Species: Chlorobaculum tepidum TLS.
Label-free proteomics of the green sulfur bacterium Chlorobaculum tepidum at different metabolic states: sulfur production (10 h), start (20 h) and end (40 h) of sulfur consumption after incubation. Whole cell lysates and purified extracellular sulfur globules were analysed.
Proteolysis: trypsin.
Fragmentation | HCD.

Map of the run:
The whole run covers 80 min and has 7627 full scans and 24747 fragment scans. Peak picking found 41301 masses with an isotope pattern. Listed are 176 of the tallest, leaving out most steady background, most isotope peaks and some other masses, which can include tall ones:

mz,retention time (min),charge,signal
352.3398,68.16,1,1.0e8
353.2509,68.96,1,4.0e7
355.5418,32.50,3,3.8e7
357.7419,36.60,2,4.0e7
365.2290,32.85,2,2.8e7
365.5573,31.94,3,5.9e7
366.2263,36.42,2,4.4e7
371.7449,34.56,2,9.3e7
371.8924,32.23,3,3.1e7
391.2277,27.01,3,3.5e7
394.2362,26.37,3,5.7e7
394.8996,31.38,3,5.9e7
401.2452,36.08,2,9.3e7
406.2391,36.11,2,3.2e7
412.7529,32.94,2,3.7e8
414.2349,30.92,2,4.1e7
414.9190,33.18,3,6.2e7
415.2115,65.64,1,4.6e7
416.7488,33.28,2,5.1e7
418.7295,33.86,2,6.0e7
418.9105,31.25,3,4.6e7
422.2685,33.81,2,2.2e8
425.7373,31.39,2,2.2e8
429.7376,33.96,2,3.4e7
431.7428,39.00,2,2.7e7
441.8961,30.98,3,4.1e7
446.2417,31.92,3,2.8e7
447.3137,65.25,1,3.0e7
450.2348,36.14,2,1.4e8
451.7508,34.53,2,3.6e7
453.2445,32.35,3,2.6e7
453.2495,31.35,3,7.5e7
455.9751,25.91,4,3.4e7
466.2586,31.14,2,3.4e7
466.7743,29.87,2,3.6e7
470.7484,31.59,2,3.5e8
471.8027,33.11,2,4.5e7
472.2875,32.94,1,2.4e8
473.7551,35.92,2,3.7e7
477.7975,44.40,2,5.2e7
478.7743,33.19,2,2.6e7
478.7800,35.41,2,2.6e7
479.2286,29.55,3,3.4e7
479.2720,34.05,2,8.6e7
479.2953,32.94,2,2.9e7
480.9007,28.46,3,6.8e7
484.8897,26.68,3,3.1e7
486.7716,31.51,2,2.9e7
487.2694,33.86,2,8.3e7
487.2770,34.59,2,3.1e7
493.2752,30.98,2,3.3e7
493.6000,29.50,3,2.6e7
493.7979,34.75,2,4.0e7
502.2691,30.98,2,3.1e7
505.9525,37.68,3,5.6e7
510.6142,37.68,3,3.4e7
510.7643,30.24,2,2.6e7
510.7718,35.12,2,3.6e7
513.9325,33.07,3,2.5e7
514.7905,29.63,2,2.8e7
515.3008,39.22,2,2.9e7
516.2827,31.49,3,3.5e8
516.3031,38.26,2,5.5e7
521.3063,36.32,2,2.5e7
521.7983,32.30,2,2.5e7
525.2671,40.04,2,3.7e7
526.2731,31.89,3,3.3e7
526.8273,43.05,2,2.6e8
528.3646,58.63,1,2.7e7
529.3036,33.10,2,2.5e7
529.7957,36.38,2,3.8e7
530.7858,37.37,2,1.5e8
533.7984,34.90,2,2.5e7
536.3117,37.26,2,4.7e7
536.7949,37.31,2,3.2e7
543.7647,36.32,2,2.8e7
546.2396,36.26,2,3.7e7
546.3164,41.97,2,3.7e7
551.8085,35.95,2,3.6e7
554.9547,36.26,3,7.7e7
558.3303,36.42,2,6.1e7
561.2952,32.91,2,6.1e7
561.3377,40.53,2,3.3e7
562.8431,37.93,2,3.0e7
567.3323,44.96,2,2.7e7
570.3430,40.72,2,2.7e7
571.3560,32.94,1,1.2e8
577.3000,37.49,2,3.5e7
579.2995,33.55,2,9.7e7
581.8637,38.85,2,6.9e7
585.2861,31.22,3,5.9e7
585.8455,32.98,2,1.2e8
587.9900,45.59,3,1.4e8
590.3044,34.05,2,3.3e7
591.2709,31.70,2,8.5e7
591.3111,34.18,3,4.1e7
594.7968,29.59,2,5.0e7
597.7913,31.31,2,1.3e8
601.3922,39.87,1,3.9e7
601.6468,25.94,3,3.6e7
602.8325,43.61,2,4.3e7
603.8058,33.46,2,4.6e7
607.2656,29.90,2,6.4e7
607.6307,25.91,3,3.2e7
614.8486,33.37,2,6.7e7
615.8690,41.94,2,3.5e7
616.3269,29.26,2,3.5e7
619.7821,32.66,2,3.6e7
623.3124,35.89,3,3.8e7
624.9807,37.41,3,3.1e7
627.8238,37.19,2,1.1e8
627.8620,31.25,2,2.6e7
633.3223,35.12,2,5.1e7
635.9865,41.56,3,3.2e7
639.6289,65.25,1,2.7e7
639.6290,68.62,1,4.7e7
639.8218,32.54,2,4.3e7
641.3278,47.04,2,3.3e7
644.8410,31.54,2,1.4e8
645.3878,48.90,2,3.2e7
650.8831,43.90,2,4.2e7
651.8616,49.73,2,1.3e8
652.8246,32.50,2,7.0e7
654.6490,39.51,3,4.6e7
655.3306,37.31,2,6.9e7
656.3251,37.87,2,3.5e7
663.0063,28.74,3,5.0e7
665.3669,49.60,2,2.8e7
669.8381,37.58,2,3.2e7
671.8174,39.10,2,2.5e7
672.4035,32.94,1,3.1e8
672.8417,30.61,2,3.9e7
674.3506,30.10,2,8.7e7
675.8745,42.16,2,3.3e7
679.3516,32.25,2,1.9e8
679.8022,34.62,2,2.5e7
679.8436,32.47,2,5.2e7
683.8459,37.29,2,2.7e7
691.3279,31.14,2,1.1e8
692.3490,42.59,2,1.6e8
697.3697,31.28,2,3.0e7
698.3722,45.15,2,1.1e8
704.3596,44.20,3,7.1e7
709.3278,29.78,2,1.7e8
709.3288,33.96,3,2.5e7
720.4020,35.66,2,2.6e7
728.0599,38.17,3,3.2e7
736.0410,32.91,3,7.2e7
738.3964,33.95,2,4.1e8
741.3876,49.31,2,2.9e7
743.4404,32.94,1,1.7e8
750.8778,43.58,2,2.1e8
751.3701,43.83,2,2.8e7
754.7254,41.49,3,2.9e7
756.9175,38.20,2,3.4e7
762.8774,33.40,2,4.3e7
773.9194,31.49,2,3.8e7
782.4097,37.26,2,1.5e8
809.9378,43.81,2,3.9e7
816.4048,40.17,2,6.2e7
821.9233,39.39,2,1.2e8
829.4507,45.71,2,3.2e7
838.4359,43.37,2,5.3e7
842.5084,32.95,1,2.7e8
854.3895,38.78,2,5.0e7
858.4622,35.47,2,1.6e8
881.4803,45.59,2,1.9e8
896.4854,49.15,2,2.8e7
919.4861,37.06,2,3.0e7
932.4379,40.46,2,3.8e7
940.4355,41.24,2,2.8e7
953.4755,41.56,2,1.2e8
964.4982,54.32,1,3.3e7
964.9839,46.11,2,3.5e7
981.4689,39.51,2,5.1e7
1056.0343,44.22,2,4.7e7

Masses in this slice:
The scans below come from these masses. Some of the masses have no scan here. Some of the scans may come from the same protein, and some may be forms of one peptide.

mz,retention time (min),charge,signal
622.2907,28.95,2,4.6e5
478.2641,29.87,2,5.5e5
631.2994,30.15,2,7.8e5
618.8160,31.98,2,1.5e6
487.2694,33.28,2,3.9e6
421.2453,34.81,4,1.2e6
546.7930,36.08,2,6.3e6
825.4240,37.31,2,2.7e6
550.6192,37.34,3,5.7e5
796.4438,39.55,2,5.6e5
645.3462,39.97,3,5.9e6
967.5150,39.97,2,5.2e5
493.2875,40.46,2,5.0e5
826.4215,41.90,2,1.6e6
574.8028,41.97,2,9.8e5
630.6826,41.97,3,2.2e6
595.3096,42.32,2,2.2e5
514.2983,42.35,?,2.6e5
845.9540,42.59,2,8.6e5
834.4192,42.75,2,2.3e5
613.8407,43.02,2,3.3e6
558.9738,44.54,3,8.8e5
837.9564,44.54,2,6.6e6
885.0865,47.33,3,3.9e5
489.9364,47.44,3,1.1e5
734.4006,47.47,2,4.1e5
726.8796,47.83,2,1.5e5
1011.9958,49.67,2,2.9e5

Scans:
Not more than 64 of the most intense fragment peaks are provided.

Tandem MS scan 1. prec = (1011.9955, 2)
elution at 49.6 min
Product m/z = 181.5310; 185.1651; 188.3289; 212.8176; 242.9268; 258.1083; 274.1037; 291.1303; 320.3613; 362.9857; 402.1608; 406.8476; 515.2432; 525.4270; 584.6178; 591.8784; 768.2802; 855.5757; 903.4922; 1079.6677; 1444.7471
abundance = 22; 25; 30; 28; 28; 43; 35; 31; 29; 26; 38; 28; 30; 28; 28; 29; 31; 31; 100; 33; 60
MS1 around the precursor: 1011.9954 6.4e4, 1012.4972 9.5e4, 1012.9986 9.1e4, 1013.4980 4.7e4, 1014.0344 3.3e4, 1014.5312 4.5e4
Explained peaks:
- y8, 903.49
- b3, 274.10
- b4, 402.16
- b5, 515.24
- y13-CH4SO, 1444.75
Suggested sequence: SGEQLPFDVM(ox)PFLNDAVK
Estimated confidence: 60%
Competing matches: other, probability 40%
Protein: histidine kinase (CT1396, Q8KCL9), if the peptide is right

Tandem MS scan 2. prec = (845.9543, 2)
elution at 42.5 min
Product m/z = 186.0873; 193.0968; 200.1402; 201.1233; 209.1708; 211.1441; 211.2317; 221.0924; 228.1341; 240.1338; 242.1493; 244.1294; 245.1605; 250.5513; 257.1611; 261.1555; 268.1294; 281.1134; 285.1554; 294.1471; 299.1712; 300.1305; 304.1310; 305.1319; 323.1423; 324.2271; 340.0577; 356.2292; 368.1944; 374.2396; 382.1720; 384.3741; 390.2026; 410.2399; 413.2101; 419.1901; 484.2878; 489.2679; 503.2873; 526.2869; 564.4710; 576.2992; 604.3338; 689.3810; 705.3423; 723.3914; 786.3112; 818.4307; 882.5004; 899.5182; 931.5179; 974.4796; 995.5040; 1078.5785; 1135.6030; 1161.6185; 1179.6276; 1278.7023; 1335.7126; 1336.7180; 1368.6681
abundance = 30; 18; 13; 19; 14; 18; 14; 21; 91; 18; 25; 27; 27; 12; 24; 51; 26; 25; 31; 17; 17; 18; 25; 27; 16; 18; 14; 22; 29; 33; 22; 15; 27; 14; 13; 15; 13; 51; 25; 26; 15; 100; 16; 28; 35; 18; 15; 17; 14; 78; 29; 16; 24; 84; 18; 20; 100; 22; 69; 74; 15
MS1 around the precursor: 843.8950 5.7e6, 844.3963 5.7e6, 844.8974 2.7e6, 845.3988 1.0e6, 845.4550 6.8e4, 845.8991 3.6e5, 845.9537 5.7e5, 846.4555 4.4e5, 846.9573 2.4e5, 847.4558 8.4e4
Explained peaks: nothing assigned
Suggested sequence: not identified

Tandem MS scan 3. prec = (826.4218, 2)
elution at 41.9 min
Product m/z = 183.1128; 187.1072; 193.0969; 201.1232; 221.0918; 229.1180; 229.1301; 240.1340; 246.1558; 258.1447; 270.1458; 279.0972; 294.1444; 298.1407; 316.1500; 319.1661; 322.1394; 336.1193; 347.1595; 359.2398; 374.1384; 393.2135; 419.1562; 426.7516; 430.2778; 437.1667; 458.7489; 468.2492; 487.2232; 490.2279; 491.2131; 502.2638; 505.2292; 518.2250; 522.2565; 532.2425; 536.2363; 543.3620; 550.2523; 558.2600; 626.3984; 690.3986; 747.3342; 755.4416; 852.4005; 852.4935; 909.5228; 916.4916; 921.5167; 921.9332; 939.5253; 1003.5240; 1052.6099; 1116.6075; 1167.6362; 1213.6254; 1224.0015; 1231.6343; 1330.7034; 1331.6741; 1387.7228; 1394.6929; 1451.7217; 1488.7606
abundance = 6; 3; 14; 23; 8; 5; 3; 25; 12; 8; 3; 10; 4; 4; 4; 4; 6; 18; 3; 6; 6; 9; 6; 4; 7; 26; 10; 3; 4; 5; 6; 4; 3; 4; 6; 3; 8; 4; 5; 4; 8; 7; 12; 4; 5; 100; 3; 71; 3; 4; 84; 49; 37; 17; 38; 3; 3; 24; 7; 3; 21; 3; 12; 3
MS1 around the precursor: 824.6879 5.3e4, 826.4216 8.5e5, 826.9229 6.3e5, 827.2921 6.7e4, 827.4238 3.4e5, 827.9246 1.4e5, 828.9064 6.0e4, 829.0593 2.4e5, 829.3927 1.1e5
Explained peaks:
- y2, 246.16
- y3, 359.24
- y4, 430.28
- y5, 543.36
- y6, 690.40
- y8, 916.49
- y8^2, 458.75
- y9, 1003.52
- y9^2, 502.26
- y10, 1116.61
- y11, 1231.63
- y12, 1394.69
- y13, 1451.72
- b2, 201.12
- b3, 258.14
- b5, 536.24
- y2-NH3, 229.13
- y6-CH4SO, 626.40
- y7-CH4SO, 755.44
- y8-CH4SO, 852.49
- y8-CH4SO^2, 426.75
- y9-CH4SO, 939.53
- y10-CH4SO, 1052.61
- y11-CH4SO, 1167.64
- y11-H2O, 1213.63
- y12-CH4SO, 1330.70
- y13-CH4SO, 1387.72
- y14-CH4SO, 1488.76
- b2-H2O, 183.11
- b3-H2O, 240.13
- b5-H2O, 518.23
- int(DLS-H2O), 298.14
- int(DLS), 316.15
- int(TGY), 322.14
- int(GYD), 336.12
- int(PEM(ox)), 374.14
- int(TGYD), 437.17
- int(PEM(ox)L), 487.22
- int(PEM(ox)LA), 558.26
Suggested sequence: VTGYDLSPEM(ox)LAIAR
Estimated confidence: 99%
Competing matches: n/a
Protein: Demethylmenaquinone methyltransferase (menG, Q8KF69)

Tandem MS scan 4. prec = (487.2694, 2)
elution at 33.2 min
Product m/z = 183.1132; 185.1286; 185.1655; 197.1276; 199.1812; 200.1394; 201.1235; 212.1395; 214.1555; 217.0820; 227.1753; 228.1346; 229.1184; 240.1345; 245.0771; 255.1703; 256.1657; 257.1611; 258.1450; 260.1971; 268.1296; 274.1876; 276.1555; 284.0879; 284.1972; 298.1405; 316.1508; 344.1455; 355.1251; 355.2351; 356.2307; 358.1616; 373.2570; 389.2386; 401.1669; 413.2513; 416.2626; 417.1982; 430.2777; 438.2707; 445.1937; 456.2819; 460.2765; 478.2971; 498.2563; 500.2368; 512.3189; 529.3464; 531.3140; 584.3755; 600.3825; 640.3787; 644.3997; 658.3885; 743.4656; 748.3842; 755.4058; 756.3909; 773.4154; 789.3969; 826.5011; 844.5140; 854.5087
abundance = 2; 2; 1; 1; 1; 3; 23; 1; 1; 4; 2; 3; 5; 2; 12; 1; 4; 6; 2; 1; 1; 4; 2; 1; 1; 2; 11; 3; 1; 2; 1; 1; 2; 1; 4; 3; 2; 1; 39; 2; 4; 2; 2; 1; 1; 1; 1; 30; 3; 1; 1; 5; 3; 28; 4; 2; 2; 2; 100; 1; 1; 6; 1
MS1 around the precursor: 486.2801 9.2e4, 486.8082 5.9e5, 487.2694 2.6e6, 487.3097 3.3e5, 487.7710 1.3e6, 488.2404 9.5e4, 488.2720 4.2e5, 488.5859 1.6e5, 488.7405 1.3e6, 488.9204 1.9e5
Explained peaks:
- y2, 274.19
- y3, 373.26
- y4, 430.28
- y5, 529.35
- y6, 658.39
- y7, 773.42
- b2, 201.12
- b3, 316.15
- b4, 445.19
- y2-NH3, 257.16
- y3-NH3, 356.23
- y4-NH3, 413.25
- y5-NH3, 512.32
- y6-H2O, 640.38
- y7-H2O, 755.41
- y7-NH3, 756.39
- b2-H2O, 183.11
- b3-H2O, 298.14
- a4, 417.20
- int(DE-CO), 217.08
- int(LD), 229.12
- int(DE), 245.08
- int(VGV), 256.17
- int(DEV), 344.15
- int(VGVV), 355.24
- int(LDE), 358.16
- int(DEVG), 401.17
Suggested sequence: SLDEVGVVR
Estimated confidence: 99%
Competing matches: n/a
Protein: Uncharacterized protein (CT1920, Q8KB69)

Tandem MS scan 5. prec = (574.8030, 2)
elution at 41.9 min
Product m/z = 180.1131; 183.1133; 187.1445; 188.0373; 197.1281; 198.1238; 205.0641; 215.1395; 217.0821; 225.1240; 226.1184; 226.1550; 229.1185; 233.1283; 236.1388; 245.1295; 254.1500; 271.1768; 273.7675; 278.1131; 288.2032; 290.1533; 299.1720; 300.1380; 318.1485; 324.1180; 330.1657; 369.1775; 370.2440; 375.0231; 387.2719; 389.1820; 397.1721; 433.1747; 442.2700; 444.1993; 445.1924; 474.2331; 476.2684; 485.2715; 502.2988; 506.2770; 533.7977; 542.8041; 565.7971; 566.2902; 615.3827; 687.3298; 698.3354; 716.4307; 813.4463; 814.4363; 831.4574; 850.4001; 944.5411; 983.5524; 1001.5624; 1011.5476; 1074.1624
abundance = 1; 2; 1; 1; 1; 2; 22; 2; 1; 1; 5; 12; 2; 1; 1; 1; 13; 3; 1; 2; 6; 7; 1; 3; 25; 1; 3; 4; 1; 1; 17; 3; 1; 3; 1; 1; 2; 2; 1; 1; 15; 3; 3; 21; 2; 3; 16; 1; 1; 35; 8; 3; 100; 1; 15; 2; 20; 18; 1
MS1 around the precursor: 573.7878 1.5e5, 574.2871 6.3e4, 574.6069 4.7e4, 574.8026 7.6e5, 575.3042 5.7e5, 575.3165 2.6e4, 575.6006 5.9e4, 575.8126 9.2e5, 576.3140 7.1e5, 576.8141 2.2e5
Explained peaks:
- y2, 288.20
- y3, 387.27
- y4, 502.30
- y5, 615.38
- y6, 716.43
- y7, 831.46
- y8, 944.54
- y9, 1001.56
- b2, 205.06
- b3, 318.15
- b4, 433.17
- y2-NH3, 271.18
- y3-NH3, 370.24
- y4-NH3, 485.27
- y7-H2O, 813.45
- y7-NH3, 814.44
- y9-H2O, 983.55
- b3-CH4SO, 254.15
- b3-H2O, 300.14
- b4-CH4SO, 369.18
- b7-CH4SO, 698.34
- a3, 290.15
- p-CH4SO^2, 542.80
- p-H2O^2, 565.80
- p-NH3^2, 566.29
- int(TL-CO), 187.14
- int(TL-H2O), 197.13
- int(TL), 215.14
- int(DT), 217.08
- int(ID), 229.12
- int(IDT), 330.17
- int(DTLD), 445.19
Suggested sequence: M(ox)GIDTLDVLR
Estimated confidence: 99%
Competing matches: n/a
Protein: UDP-glucose/GDP-mannose dehydrogenase family protein (CT0227, Q8KFU4)

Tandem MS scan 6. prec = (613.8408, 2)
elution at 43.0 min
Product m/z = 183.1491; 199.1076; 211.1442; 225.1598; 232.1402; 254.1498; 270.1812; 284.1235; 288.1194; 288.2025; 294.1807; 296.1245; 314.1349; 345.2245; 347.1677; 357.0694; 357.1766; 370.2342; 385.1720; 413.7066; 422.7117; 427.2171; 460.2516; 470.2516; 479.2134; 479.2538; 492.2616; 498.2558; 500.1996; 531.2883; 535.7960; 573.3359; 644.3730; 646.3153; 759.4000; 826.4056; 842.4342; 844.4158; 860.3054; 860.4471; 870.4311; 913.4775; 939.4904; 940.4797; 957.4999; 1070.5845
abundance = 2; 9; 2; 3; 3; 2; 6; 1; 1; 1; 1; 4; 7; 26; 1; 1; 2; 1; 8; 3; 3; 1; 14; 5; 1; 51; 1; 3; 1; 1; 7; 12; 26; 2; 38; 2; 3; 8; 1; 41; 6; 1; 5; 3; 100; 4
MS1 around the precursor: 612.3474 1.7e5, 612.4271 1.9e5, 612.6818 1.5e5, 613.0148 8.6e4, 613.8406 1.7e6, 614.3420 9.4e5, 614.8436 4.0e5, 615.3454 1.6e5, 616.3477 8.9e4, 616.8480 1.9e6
Explained peaks:
- y2, 288.20
- y3, 345.22
- y4, 460.25
- y5, 573.34
- y6, 644.37
- y7, 759.40
- y8, 860.45
- y9, 957.50
- y9^2, 479.25
- y10, 1070.58
- y10^2, 535.80
- b3, 270.18
- y8-H2O, 842.43
- y9-NH3, 940.48
- y9-H2O^2, 470.25
- int(LP-CO), 183.15
- int(PT), 199.11
- int(LP), 211.14
- int(TDA), 288.12
- int(PTD-H2O), 296.12
- int(PTD), 314.13
- int(AIDG), 357.18
- int(PTDA), 385.17
- int(LPTD), 427.22
- int(PTDAI), 498.26
Suggested sequence: GVLPTDAIDGRL
Estimated confidence: 99%
Competing matches: n/a
Protein: UDP-glucose/GDP-mannose dehydrogenase family protein (CT0227, Q8KFU4)

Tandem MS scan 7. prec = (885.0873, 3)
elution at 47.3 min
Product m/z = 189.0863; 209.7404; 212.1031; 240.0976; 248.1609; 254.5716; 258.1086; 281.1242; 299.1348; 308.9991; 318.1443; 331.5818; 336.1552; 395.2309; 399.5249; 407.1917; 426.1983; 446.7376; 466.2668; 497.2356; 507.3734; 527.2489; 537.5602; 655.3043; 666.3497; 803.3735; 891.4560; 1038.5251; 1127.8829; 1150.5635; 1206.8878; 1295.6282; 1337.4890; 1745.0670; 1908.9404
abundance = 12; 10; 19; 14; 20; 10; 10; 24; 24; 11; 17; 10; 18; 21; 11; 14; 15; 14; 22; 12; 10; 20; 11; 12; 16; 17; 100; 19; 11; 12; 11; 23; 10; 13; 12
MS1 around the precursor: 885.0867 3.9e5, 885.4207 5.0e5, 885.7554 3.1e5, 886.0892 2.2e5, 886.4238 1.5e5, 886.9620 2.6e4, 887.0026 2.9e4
Explained peaks:
- y2, 248.16
- y3, 395.23
- y4, 466.27
- y6, 666.35
- y8, 891.46
- y9, 1038.53
- y11, 1295.63
- b2, 189.09
- b3, 336.16
- b4, 407.19
- b3-H2O, 318.14
- int(PN), 212.10
- int(EQ-H2O), 240.10
- int(EQ), 258.11
- int(PNS-H2O), 281.12
- int(PNS), 299.13
- int(PQAE), 426.20
- int(PQAEA), 497.24
- int(PNSVE), 527.25
- int(PNSVEQ), 655.30
Suggested sequence: STFAYDYLPNSVEQFPQAEAFTK
Estimated confidence: 90%
Competing matches: n/a
Protein: Demethylmenaquinone methyltransferase (menG, Q8KF69)

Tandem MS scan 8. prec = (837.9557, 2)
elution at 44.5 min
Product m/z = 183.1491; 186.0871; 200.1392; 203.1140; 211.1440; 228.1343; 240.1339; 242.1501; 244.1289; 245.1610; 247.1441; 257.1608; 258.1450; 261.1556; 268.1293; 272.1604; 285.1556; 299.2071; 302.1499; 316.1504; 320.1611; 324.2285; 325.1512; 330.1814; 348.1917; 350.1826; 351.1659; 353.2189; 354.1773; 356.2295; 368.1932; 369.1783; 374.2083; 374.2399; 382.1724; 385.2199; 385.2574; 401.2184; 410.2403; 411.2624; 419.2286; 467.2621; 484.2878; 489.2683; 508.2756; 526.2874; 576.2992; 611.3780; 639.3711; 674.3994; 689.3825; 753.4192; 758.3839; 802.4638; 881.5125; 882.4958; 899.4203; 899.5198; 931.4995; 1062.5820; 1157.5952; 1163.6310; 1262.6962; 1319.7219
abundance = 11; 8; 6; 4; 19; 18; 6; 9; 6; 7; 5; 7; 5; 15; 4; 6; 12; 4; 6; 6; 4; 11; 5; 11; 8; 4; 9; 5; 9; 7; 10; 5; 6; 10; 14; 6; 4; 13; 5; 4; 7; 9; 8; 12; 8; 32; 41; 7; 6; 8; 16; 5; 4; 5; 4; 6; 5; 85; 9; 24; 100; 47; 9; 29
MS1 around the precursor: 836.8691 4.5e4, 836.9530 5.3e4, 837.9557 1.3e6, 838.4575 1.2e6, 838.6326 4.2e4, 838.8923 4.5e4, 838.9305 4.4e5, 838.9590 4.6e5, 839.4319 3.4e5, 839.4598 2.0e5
Explained peaks:
- y2, 261.16
- y3, 374.24
- y4, 489.27
- y5, 576.30
- y6, 689.38
- y7, 802.46
- y8, 899.52
- y9, 1062.58
- y10, 1163.63
- y11, 1262.70
- y12, 1319.72
- b3, 228.13
- y2-NH3, 244.13
- y3-H2O, 356.23
- y8-H2O, 881.51
- y8-NH3, 882.50
- b8-H2O, 758.38
- a3, 200.14
- int(PL-CO), 183.15
- int(QG), 186.09
- int(PL), 211.14
- int(GVT-H2O), 240.13
- int(IQ), 242.15
- int(GVT), 258.15
- int(QGV), 285.16
- int(ISD), 316.15
- int(PLI), 324.23
- int(YPL), 374.21
- int(PLIS), 411.26
- int(PLISD), 526.29
- int(PLISDI), 639.37
Suggested sequence: GGIQGVTYPLISDINK
Estimated confidence: 99%
Competing matches: n/a
Protein: Thioredoxin peroxidase (CT1492, Q8KCD0)

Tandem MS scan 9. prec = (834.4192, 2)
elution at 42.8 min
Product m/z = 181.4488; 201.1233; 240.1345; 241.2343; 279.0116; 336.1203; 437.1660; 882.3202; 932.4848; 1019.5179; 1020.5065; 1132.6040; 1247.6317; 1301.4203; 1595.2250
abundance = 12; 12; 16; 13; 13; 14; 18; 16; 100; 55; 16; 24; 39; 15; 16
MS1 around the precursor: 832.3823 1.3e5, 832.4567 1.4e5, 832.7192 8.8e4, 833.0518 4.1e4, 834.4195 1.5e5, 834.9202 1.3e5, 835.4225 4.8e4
Explained peaks:
- y8, 932.48
- y9, 1019.52
- y10, 1132.60
- y11, 1247.63
- b2, 201.12
- b3-H2O, 240.13
- int(GYD), 336.12
- int(TGYD), 437.17
Suggested sequence: VTGYDLSP(ox)EM(ox)LAIAR
Estimated confidence: 35%
Competing matches: other, probability 65%
Protein: Demethylmenaquinone methyltransferase (menG, Q8KF69), if the peptide is right

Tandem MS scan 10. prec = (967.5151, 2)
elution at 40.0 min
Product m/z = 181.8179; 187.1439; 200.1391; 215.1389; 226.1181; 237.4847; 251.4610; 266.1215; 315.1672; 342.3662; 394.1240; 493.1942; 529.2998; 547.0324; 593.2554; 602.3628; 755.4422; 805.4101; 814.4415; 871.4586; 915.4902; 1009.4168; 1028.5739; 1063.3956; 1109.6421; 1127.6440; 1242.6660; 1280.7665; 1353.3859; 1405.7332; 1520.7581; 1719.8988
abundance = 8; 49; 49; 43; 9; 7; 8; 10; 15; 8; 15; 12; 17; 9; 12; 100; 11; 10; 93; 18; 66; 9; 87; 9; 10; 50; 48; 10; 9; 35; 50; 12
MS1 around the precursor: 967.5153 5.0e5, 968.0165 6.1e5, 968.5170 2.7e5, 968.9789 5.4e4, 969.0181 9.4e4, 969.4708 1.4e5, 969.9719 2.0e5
Explained peaks:
- y6, 602.36
- y8, 814.44
- y9, 915.49
- y10, 1028.57
- y11, 1127.64
- y12, 1242.67
- y13, 1405.73
- y14, 1520.76
- y16, 1719.90
- b2, 215.14
- b5, 529.30
- y11-H2O, 1109.64
- b17-H2O^2, 871.46
- a2, 187.14
- int(AK), 200.14
- int(AKD), 315.17
- int(DYD), 394.12
- int(DYDV), 493.19
Suggested sequence: TIAKDYDVLTPDGSVALR
Estimated confidence: 99%
Competing matches: n/a
Protein: Thioredoxin peroxidase (CT1492, Q8KCD0)

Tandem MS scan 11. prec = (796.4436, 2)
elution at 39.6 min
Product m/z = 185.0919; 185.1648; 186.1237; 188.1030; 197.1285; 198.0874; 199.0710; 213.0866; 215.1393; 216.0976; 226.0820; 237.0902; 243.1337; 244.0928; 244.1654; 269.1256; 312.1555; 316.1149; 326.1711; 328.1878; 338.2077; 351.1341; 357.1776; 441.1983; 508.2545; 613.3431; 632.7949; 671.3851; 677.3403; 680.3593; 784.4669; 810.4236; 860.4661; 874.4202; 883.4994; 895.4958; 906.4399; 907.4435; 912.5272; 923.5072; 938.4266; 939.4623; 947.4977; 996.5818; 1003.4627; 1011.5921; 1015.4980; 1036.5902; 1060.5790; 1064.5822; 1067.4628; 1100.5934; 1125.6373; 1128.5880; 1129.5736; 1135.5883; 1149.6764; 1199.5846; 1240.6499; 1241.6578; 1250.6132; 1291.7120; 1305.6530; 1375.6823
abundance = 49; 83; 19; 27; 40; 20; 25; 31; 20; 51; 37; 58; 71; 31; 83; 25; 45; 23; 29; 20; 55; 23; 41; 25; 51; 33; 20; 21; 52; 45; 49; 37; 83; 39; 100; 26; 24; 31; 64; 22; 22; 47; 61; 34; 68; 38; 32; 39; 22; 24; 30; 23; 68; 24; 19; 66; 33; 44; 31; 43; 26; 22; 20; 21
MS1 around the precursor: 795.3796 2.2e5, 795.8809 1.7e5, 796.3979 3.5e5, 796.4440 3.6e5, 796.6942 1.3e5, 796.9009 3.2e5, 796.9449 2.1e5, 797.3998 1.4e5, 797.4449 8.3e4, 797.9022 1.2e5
Explained peaks:
- y2, 244.17
- y6, 671.39
- y7, 784.47
- y8, 912.53
- y9, 1011.59
- y10, 1125.64
- b3, 338.21
- b6, 680.36
- y8-NH3, 895.50
- a2, 197.13
Suggested sequence: (pyro)-QLLENVQLNQGKPK
Estimated confidence: 99%
Competing matches: n/a
Protein: Uncharacterized protein (CT1920, Q8KB69)

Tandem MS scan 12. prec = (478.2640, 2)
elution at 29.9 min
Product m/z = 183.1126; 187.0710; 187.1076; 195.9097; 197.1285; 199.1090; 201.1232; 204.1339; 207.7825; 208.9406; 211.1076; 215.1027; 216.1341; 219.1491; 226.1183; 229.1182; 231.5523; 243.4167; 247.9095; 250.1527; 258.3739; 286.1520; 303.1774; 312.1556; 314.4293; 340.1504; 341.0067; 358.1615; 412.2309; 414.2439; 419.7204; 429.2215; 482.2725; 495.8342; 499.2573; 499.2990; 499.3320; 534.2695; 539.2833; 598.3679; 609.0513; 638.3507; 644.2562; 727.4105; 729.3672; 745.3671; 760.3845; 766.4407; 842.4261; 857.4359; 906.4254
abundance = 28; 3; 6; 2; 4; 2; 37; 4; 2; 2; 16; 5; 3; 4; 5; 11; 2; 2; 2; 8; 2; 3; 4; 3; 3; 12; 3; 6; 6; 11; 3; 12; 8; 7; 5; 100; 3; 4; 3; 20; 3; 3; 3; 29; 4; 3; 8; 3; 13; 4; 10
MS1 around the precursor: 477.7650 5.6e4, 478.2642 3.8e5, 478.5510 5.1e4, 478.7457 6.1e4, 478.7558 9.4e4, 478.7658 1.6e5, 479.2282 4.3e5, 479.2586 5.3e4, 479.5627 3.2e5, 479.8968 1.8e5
Explained peaks:
- y2, 303.18
- y4, 499.30
- y4^2, 250.15
- y5, 598.37
- y6, 727.41
- b2, 229.12
- b3, 358.16
- y2-NH3, 286.15
- y4-NH3, 482.27
- b2-H2O, 211.11
- b3-H2O, 340.15
- a2, 201.12
- int(VP), 197.13
Suggested sequence: EVEVPVQR
Estimated confidence: 99%
Competing matches: n/a
Protein: DNA mismatch repair protein MutS (mutS, Q8KCC0)

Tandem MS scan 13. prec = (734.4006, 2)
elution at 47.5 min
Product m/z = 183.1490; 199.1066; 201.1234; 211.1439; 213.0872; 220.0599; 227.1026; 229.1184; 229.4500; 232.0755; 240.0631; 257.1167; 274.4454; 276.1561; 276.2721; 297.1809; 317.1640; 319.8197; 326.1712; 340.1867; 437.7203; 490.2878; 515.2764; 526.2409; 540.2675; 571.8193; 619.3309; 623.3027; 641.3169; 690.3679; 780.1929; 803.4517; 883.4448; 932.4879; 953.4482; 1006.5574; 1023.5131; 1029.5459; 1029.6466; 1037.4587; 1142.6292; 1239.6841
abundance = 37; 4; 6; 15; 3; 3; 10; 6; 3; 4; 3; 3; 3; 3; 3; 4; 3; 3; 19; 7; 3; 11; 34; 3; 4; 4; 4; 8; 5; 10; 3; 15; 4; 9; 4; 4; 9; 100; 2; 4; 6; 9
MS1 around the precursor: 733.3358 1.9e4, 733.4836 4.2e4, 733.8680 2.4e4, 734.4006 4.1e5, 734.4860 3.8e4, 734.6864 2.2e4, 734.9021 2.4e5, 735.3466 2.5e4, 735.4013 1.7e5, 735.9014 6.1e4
Explained peaks:
- y2, 276.16
- y4, 490.29
- y5, 619.33
- y6, 690.37
- y7, 803.45
- y8, 932.49
- y9, 1029.55
- y9^2, 515.28
- y10, 1142.63
- y10^2, 571.82
- y11, 1239.68
- b2, 229.12
- b3, 326.17
- a2, 201.12
- int(PL-CO), 183.15
- int(PE-CO), 199.11
- int(PL), 211.14
- int(DP), 213.09
- int(PE), 227.10
- int(LPE), 340.19
- int(PELAE), 540.27
- int(PELAET), 641.32
Suggested sequence: LDPLPELAETIEK
Estimated confidence: 99%
Competing matches: n/a
Protein: DNA mismatch repair protein MutS (mutS, Q8KCC0)

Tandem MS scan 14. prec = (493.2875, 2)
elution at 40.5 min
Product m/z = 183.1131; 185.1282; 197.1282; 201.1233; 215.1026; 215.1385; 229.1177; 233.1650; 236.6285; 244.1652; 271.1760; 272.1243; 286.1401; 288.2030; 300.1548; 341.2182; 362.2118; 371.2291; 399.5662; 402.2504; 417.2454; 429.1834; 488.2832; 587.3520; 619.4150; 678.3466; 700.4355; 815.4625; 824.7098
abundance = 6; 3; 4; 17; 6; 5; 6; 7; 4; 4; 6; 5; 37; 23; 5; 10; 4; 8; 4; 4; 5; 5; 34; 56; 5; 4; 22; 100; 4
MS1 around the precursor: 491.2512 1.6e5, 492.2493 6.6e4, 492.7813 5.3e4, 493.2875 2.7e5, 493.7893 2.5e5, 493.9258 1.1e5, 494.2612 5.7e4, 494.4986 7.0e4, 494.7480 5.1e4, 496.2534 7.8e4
Explained peaks:
- y2, 288.20
- y3, 417.25
- y4, 488.28
- y5, 587.35
- y6, 700.44
- y7, 815.46
- b3, 286.14
- y2-NH3, 271.18
- int(DI-CO), 201.12
- int(VD), 215.10
- int(DI), 229.12
- int(VAE), 300.15
Suggested sequence: AVDIVAELR
Estimated confidence: 99%
Competing matches: n/a
Protein: UDP-glucose/GDP-mannose dehydrogenase family protein (CT0227, Q8KFU4)

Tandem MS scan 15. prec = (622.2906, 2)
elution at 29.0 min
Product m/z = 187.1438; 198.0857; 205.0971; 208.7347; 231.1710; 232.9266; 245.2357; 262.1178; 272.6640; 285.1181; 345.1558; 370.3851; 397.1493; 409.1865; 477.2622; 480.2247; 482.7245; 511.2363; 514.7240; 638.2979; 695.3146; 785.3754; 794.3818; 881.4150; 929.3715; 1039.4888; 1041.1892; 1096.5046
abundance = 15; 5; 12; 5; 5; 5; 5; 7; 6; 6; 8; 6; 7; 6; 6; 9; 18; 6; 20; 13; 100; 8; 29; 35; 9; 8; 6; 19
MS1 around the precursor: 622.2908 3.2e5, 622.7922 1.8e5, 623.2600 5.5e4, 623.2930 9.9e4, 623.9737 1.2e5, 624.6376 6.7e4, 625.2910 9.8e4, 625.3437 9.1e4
Explained peaks:
- y3, 409.19
- y4, 480.22
- y6, 638.30
- y7, 695.31
- y8, 794.38
- y9, 881.42
- y11, 1039.49
- y12, 1096.50
- b2, 205.10
- b3, 262.12
- y10-H2O^2, 482.72
- y11-H2O^2, 511.24
- b4-H2O, 345.16
Suggested sequence: FGGTSVGSAAAM(diox)R
Estimated confidence: 85%
Competing matches: other, probability 15%
Protein: Aspartokinase (lysC, Q8KG73)

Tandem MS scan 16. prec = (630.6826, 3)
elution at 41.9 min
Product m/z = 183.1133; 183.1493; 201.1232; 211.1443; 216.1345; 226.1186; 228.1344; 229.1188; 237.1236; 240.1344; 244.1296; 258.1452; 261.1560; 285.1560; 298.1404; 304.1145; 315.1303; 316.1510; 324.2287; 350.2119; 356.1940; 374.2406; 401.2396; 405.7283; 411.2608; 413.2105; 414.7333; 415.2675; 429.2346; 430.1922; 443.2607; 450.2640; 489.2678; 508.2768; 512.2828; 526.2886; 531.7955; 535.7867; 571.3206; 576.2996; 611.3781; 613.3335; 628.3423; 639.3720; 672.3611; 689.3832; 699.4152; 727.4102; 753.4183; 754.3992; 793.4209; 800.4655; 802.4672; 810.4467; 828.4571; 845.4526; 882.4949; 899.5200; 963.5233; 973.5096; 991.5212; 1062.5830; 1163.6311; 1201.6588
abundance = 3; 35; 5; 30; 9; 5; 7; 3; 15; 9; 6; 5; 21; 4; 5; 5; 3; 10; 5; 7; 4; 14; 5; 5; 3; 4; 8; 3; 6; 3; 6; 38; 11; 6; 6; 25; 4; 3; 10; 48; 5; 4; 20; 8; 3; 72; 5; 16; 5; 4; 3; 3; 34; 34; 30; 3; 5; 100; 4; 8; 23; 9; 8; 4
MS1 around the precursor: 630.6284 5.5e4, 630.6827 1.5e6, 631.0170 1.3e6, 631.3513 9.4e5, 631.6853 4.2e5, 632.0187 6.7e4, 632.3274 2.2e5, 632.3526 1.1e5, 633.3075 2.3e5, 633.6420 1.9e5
Against scan 8, the neutral mass is about 215.13 Da heavier. The peaks in common include that scan's y3, y4, y5, y6, y7, y8, y9 and y10. Shifted by that mass: scan 8's b3 to 443.26 (b5 here).
Explained peaks:
- y2, 261.16
- y3, 374.24
- y4, 489.27
- y5, 576.30
- y6, 689.38
- y7, 802.47
- y8, 899.52
- y8^2, 450.26
- y9, 1062.58
- y9^2, 531.80
- y10, 1163.63
- b2, 216.13
- b5, 443.26
- b6, 571.32
- b7, 628.34
- b8, 727.41
- b9, 828.46
- b9^2, 414.73
- b10, 991.52
- b12, 1201.66
- y2-NH3, 244.13
- y6-NH3, 672.36
- y8-NH3, 882.49
- b9-H2O, 810.45
- b9-H2O^2, 405.73
- b10-H2O, 973.51
- b11-H2O^2, 535.79
- a5, 415.27
- a8, 699.42
- a9, 800.47
- a10, 963.52
- int(VT-H2O), 183.11
- int(PL-CO), 183.15
- int(VT), 201.12
- int(PL), 211.14
- int(IN), 228.13
- int(DI), 229.12
- int(GVT-H2O), 240.13
- int(GVT), 258.15
- int(QGV), 285.16
- int(ISD-H2O), 298.14
- int(ISD), 316.15
- int(PLI), 324.23
- int(GGIQ), 356.19
- int(PLIS), 411.26
- int(LISD), 429.23
- int(SDIN), 430.19
- int(PLISD), 526.29
- int(PLISDI), 639.37
Suggested sequence: SKGGIQGVTYPLISDINK
Estimated confidence: 99%
Competing matches: n/a
Protein: Thioredoxin peroxidase (CT1492, Q8KCD0)

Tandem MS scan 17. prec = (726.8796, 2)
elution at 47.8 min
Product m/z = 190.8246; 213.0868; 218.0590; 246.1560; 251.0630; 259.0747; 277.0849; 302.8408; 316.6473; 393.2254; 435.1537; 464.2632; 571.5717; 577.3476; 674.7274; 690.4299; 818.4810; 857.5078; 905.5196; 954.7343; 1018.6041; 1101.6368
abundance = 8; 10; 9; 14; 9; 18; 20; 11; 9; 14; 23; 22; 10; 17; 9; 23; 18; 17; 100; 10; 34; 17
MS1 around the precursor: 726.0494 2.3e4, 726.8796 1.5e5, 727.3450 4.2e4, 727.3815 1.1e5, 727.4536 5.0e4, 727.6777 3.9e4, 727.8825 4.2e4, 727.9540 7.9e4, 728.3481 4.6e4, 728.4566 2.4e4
Explained peaks:
- y2, 246.16
- y3, 393.23
- y4, 464.26
- y5, 577.35
- y6, 690.43
- y7, 818.48
- y8, 905.52
- y9, 1018.60
- b4, 435.15
- y10-CH4SO, 1101.64
- int(EM(ox)-H2O), 259.07
- int(EM(ox)), 277.08
Suggested sequence: SAEM(ox)ISQLLAFAR
Estimated confidence: 99%
Competing matches: n/a
Protein: histidine kinase (CT1396, Q8KCL9)

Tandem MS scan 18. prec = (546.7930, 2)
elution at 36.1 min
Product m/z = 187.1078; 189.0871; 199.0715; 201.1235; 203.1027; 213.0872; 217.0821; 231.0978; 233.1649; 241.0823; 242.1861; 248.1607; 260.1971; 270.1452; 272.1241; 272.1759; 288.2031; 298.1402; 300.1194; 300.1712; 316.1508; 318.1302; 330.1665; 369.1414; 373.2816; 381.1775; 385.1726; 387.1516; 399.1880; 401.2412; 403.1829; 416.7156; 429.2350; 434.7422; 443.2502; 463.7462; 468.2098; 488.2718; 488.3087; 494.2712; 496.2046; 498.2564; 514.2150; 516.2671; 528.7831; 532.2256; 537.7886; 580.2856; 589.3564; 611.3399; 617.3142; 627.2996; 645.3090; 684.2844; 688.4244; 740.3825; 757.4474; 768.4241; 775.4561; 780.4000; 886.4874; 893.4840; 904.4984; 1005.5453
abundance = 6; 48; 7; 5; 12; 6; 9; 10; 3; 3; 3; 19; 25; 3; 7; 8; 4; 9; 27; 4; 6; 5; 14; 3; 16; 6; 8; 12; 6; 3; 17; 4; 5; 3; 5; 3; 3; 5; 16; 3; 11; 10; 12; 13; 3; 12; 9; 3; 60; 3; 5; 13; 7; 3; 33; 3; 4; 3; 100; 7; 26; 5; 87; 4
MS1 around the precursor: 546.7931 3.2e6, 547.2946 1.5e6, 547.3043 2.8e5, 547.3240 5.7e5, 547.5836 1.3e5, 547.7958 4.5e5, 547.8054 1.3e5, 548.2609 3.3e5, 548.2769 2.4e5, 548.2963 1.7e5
Explained peaks:
- y2, 260.20
- y3, 373.28
- y4, 488.31
- y5, 589.36
- y6, 688.42
- y7, 775.46
- y8, 904.50
- y9, 1005.55
- b2, 189.09
- b3, 318.13
- y2-H2O, 242.19
- y7-H2O, 757.45
- y8-H2O, 886.49
- y9-H2O^2, 494.27
- b3-H2O, 300.12
- b4-H2O, 387.15
- p-H2O^2, 537.79
- int(SV), 187.11
- int(ES-H2O), 199.07
- int(VT), 201.12
- int(TE-CO), 203.10
- int(TE-H2O), 213.09
- int(ES), 217.08
- int(TE), 231.10
- int(ESV-H2O), 298.14
- int(ESV), 316.15
- int(TDI), 330.17
- int(SVTD), 403.18
- int(VTDI), 429.24
- int(TDII), 443.25
Suggested sequence: STESVTDIIK
Estimated confidence: 99%
Competing matches: n/a
Protein: Uncharacterized protein (CT1920, Q8KB69)

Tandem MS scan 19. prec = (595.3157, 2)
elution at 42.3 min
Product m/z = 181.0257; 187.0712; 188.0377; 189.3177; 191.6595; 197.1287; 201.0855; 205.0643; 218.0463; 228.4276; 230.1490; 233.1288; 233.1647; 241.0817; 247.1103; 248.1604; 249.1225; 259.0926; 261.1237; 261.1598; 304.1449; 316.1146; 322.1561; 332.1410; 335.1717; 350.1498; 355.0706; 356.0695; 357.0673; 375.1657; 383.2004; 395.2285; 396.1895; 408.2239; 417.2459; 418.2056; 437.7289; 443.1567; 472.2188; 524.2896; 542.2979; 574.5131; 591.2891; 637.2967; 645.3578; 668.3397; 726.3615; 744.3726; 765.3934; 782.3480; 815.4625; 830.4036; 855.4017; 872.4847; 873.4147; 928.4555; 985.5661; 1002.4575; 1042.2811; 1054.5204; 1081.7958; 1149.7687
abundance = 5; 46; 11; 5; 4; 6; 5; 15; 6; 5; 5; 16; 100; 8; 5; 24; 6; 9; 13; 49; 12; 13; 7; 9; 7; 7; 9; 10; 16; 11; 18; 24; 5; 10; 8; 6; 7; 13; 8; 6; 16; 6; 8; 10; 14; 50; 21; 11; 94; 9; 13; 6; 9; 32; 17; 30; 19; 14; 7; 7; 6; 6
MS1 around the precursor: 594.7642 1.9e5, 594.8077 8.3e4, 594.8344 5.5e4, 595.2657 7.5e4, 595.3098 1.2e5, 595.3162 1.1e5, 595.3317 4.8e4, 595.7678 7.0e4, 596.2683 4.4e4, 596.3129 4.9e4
Explained peaks:
- y3, 417.25
- y5, 645.36
- y7, 815.46
- y8, 872.48
- y9, 985.57
- b2, 205.06
- b4, 375.17
Suggested sequence: GM(ox)LGGIIDLER
Estimated confidence: 90%
Competing matches: n/a
Protein: DNA mismatch repair protein MutS (mutS, Q8KCC0)
Probably mixed in: FIYPPYNFK (2+), giving b2 261.16, y3 408.22, y5 668.34, y6 765.39, y7 928.46

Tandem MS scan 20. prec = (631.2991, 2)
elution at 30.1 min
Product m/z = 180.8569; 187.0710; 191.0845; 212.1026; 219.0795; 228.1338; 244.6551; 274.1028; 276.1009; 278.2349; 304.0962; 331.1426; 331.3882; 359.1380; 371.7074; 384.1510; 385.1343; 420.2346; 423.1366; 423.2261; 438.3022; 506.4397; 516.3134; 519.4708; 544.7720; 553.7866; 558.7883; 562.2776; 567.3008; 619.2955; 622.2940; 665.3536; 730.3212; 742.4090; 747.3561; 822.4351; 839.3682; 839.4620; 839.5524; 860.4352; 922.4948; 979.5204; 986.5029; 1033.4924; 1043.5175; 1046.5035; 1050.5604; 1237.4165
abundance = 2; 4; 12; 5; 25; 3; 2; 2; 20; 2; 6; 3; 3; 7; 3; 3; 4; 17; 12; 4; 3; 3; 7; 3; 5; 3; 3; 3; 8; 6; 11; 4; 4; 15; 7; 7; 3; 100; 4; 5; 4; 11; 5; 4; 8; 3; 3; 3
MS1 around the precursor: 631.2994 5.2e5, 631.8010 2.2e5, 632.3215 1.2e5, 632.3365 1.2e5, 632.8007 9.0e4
Explained peaks:
- y4, 516.31
- y6, 742.41
- y6^2, 371.71
- y7, 839.46
- y7^2, 420.23
- y8, 986.50
- y9, 1043.52
- b2, 219.08
- b3, 276.10
- b4, 423.14
- y7-NH3, 822.44
- y8-CH4SO, 922.49
- y9-CH4SO, 979.52
- y10-CH4SO, 1050.56
- b3-CH4SO, 212.10
- b4-CH4SO, 359.14
- a2, 191.08
- p-H2O^2, 622.29
- int(PPEV), 423.23
- int(PPEVIE), 665.35
Suggested sequence: M(ox)AGM(ox)PPEVIER
Estimated confidence: 99%
Competing matches: n/a
Protein: DNA mismatch repair protein MutS (mutS, Q8KCC0)

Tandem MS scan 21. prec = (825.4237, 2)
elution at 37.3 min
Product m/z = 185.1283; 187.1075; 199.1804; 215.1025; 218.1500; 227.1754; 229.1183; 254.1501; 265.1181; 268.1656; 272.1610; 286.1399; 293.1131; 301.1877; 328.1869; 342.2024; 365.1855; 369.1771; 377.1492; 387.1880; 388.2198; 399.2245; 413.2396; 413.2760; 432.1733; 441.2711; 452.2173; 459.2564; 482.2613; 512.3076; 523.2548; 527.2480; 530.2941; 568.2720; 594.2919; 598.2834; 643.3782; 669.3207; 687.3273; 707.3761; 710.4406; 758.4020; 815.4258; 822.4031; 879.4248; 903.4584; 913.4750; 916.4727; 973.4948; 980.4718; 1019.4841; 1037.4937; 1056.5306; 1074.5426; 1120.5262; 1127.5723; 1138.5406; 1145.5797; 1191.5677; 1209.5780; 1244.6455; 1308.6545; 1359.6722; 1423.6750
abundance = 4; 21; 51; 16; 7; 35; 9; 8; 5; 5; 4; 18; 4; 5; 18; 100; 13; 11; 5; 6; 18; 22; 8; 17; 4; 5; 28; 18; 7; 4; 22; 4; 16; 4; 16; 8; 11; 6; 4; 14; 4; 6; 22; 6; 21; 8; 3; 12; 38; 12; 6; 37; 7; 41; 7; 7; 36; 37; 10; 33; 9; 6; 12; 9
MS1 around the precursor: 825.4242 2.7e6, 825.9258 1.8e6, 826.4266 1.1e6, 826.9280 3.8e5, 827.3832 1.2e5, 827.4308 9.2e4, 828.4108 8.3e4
Explained peaks:
- y2, 218.15
- y3, 365.19
- y4, 452.22
- y5, 523.25
- y6, 594.29
- y7, 707.38
- y8, 822.40
- y9, 879.42
- y10, 980.47
- y11, 1037.49
- y12, 1138.54
- y13, 1209.58
- y14, 1308.65
- y15, 1423.68
- b2, 227.18
- b3, 342.20
- b4, 441.27
- b5, 512.31
- y3-CH4SO, 301.19
- y4-CH4SO, 388.22
- y5-CH4SO, 459.26
- y6-CH4SO, 530.29
- y7-CH4SO, 643.38
- y8-CH4SO, 758.40
- y9-CH4SO, 815.43
- y10-CH4SO, 916.47
- y11-CH4SO, 973.49
- y11-H2O, 1019.48
- y12-CH4SO, 1074.54
- y12-H2O, 1120.53
- y13-CH4SO, 1145.58
- y13-H2O, 1191.57
- y14-CH4SO, 1244.65
- y15-CH4SO, 1359.67
- a2, 199.18
- a4, 413.28
- int(LA), 185.13
- int(DV-CO), 187.11
- int(DV), 215.10
- int(LD), 229.12
- int(VAT-H2O), 254.15
- int(VAT), 272.16
- int(DVA), 286.14
- int(LDV), 328.19
- int(AASM(ox)), 377.15
- int(DVAT), 387.19
- int(LDVA), 399.22
Suggested sequence: ILDVATGTGDLAASM(ox)AK
Estimated confidence: 99%
Competing matches: n/a
Protein: Demethylmenaquinone methyltransferase (menG, Q8KF69)

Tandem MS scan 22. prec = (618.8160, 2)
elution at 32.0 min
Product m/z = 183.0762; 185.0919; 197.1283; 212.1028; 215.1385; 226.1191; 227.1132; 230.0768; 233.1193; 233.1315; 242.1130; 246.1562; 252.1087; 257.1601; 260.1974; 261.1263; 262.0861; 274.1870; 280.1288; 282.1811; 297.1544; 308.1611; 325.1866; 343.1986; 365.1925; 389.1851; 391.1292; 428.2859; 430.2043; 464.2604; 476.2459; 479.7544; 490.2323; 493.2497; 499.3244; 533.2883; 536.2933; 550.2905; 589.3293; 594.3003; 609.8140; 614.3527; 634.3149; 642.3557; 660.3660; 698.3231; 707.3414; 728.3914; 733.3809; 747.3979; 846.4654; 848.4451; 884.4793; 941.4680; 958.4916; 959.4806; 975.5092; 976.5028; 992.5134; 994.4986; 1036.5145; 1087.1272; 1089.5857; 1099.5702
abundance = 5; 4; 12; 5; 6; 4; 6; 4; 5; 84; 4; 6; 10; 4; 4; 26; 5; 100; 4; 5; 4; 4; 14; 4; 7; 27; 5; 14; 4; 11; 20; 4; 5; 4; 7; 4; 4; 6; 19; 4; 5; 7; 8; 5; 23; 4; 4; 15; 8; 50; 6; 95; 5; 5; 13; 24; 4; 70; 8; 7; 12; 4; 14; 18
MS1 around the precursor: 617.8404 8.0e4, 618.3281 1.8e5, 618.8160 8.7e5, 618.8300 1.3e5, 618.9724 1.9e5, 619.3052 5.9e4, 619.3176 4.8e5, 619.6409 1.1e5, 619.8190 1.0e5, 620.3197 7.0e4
Explained peaks:
- y2, 274.19
- y4, 476.25
- y5, 589.33
- y6, 660.37
- y7, 747.40
- y8, 848.45
- y9, 976.50
- y10, 1089.59
- b2, 261.13
- b3, 389.19
- b4, 490.23
- y2-NH3, 257.16
- y6-H2O, 642.36
- y9-H2O, 958.49
- y9-NH3, 959.48
- y9-H2O^2, 479.75
- y10-H2O^2, 536.29
- b2-CH4SO, 197.13
- b3-CH4SO, 325.19
- a2, 233.13
- p-H2O^2, 609.81
- int(LQT), 343.20
Suggested sequence: M(ox)LQTSAISDVR
Estimated confidence: 99%
Competing matches: n/a
Protein: Dihydroorotate dehydrogenase, electron transfer subunit (pyrDII, Q8KB48)
Probably mixed in: M(ox)NELVEAATRS (2+), giving b2 262.09, b3 391.13, y6 634.31, y7 733.38, y8 846.47, y9 975.51

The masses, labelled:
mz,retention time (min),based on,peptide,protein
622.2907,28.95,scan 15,FGGTSVGSAAAM(diox)R,lysC
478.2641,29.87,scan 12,EVEVPVQR,mutS
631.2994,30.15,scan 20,M(ox)AGM(ox)PPEVIER,mutS
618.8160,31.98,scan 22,M(ox)LQTSAISDVR,pyrDII
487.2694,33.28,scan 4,SLDEVGVVR,Uncharacterized protein (Q8KB69)
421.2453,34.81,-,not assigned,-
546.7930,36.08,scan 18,STESVTDIIK,Uncharacterized protein (Q8KB69)
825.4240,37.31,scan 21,ILDVATGTGDLAASM(ox)AK,menG
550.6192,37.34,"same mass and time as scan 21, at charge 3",ILDVATGTGDLAASM(ox)AK,menG
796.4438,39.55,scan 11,(pyro)-QLLENVQLNQGKPK,Uncharacterized protein (Q8KB69)
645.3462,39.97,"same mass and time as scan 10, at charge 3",TIAKDYDVLTPDGSVALR,Thioredoxin peroxidase (Q8KCD0)
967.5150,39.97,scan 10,TIAKDYDVLTPDGSVALR,Thioredoxin peroxidase (Q8KCD0)
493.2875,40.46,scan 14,AVDIVAELR,UDP-glucose/GDP-mannose dehydrogenase family protein (Q8KFU4)
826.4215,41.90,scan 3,VTGYDLSPEM(ox)LAIAR,menG
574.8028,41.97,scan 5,M(ox)GIDTLDVLR,UDP-glucose/GDP-mannose dehydrogenase family protein (Q8KFU4)
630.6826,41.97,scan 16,SKGGIQGVTYPLISDINK,Thioredoxin peroxidase (Q8KCD0)
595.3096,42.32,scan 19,GM(ox)LGGIIDLER,mutS
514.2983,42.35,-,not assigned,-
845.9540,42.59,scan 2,not assigned,-
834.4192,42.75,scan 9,VTGYDLSP(ox)EM(ox)LAIAR (only a guess),"menG, if the peptide is right"
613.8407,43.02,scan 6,GVLPTDAIDGRL,UDP-glucose/GDP-mannose dehydrogenase family protein (Q8KFU4)
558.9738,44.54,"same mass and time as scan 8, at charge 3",GGIQGVTYPLISDINK,Thioredoxin peroxidase (Q8KCD0)
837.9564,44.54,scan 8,GGIQGVTYPLISDINK,Thioredoxin peroxidase (Q8KCD0)
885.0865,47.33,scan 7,STFAYDYLPNSVEQFPQAEAFTK,menG
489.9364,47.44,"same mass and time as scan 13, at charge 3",LDPLPELAETIEK,mutS
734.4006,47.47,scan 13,LDPLPELAETIEK,mutS
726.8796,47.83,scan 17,SAEM(ox)ISQLLAFAR,histidine kinase (Q8KCL9)
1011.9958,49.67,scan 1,SGEQLPFDVM(ox)PFLNDAVK (uncertain),"histidine kinase (Q8KCL9), if the peptide is right"

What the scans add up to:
- Scans 3, 7 and 21: 3 peptides of Demethylmenaquinone methyltransferase (menG, Q8KF69). These scans cover residues 67-83, 89-103 and 193-215 of its 242 residues. Scan 9 may belong here too.
- Scans 4, 11 and 18: 3 peptides of Uncharacterized protein (CT1920, Q8KB69). These scans cover residues 127-135 and 158-181 of its 186 residues.
- Scans 5, 6 and 14: 3 peptides of UDP-glucose/GDP-mannose dehydrogenase family protein (CT0227, Q8KFU4). These scans cover residues 241-250, 345-353 and 421-432 of its 432 residues.
- Scans 8, 10 and 16: 3 peptides of Thioredoxin peroxidase (CT1492, Q8KCD0). These scans cover residues 91-126 of its 195 residues.
- Scans 12, 13, 19 and 20: 4 peptides of DNA mismatch repair protein MutS (mutS, Q8KCC0). These scans cover residues 354-364, 411-423, 794-804 and 816-823 of its 878 residues.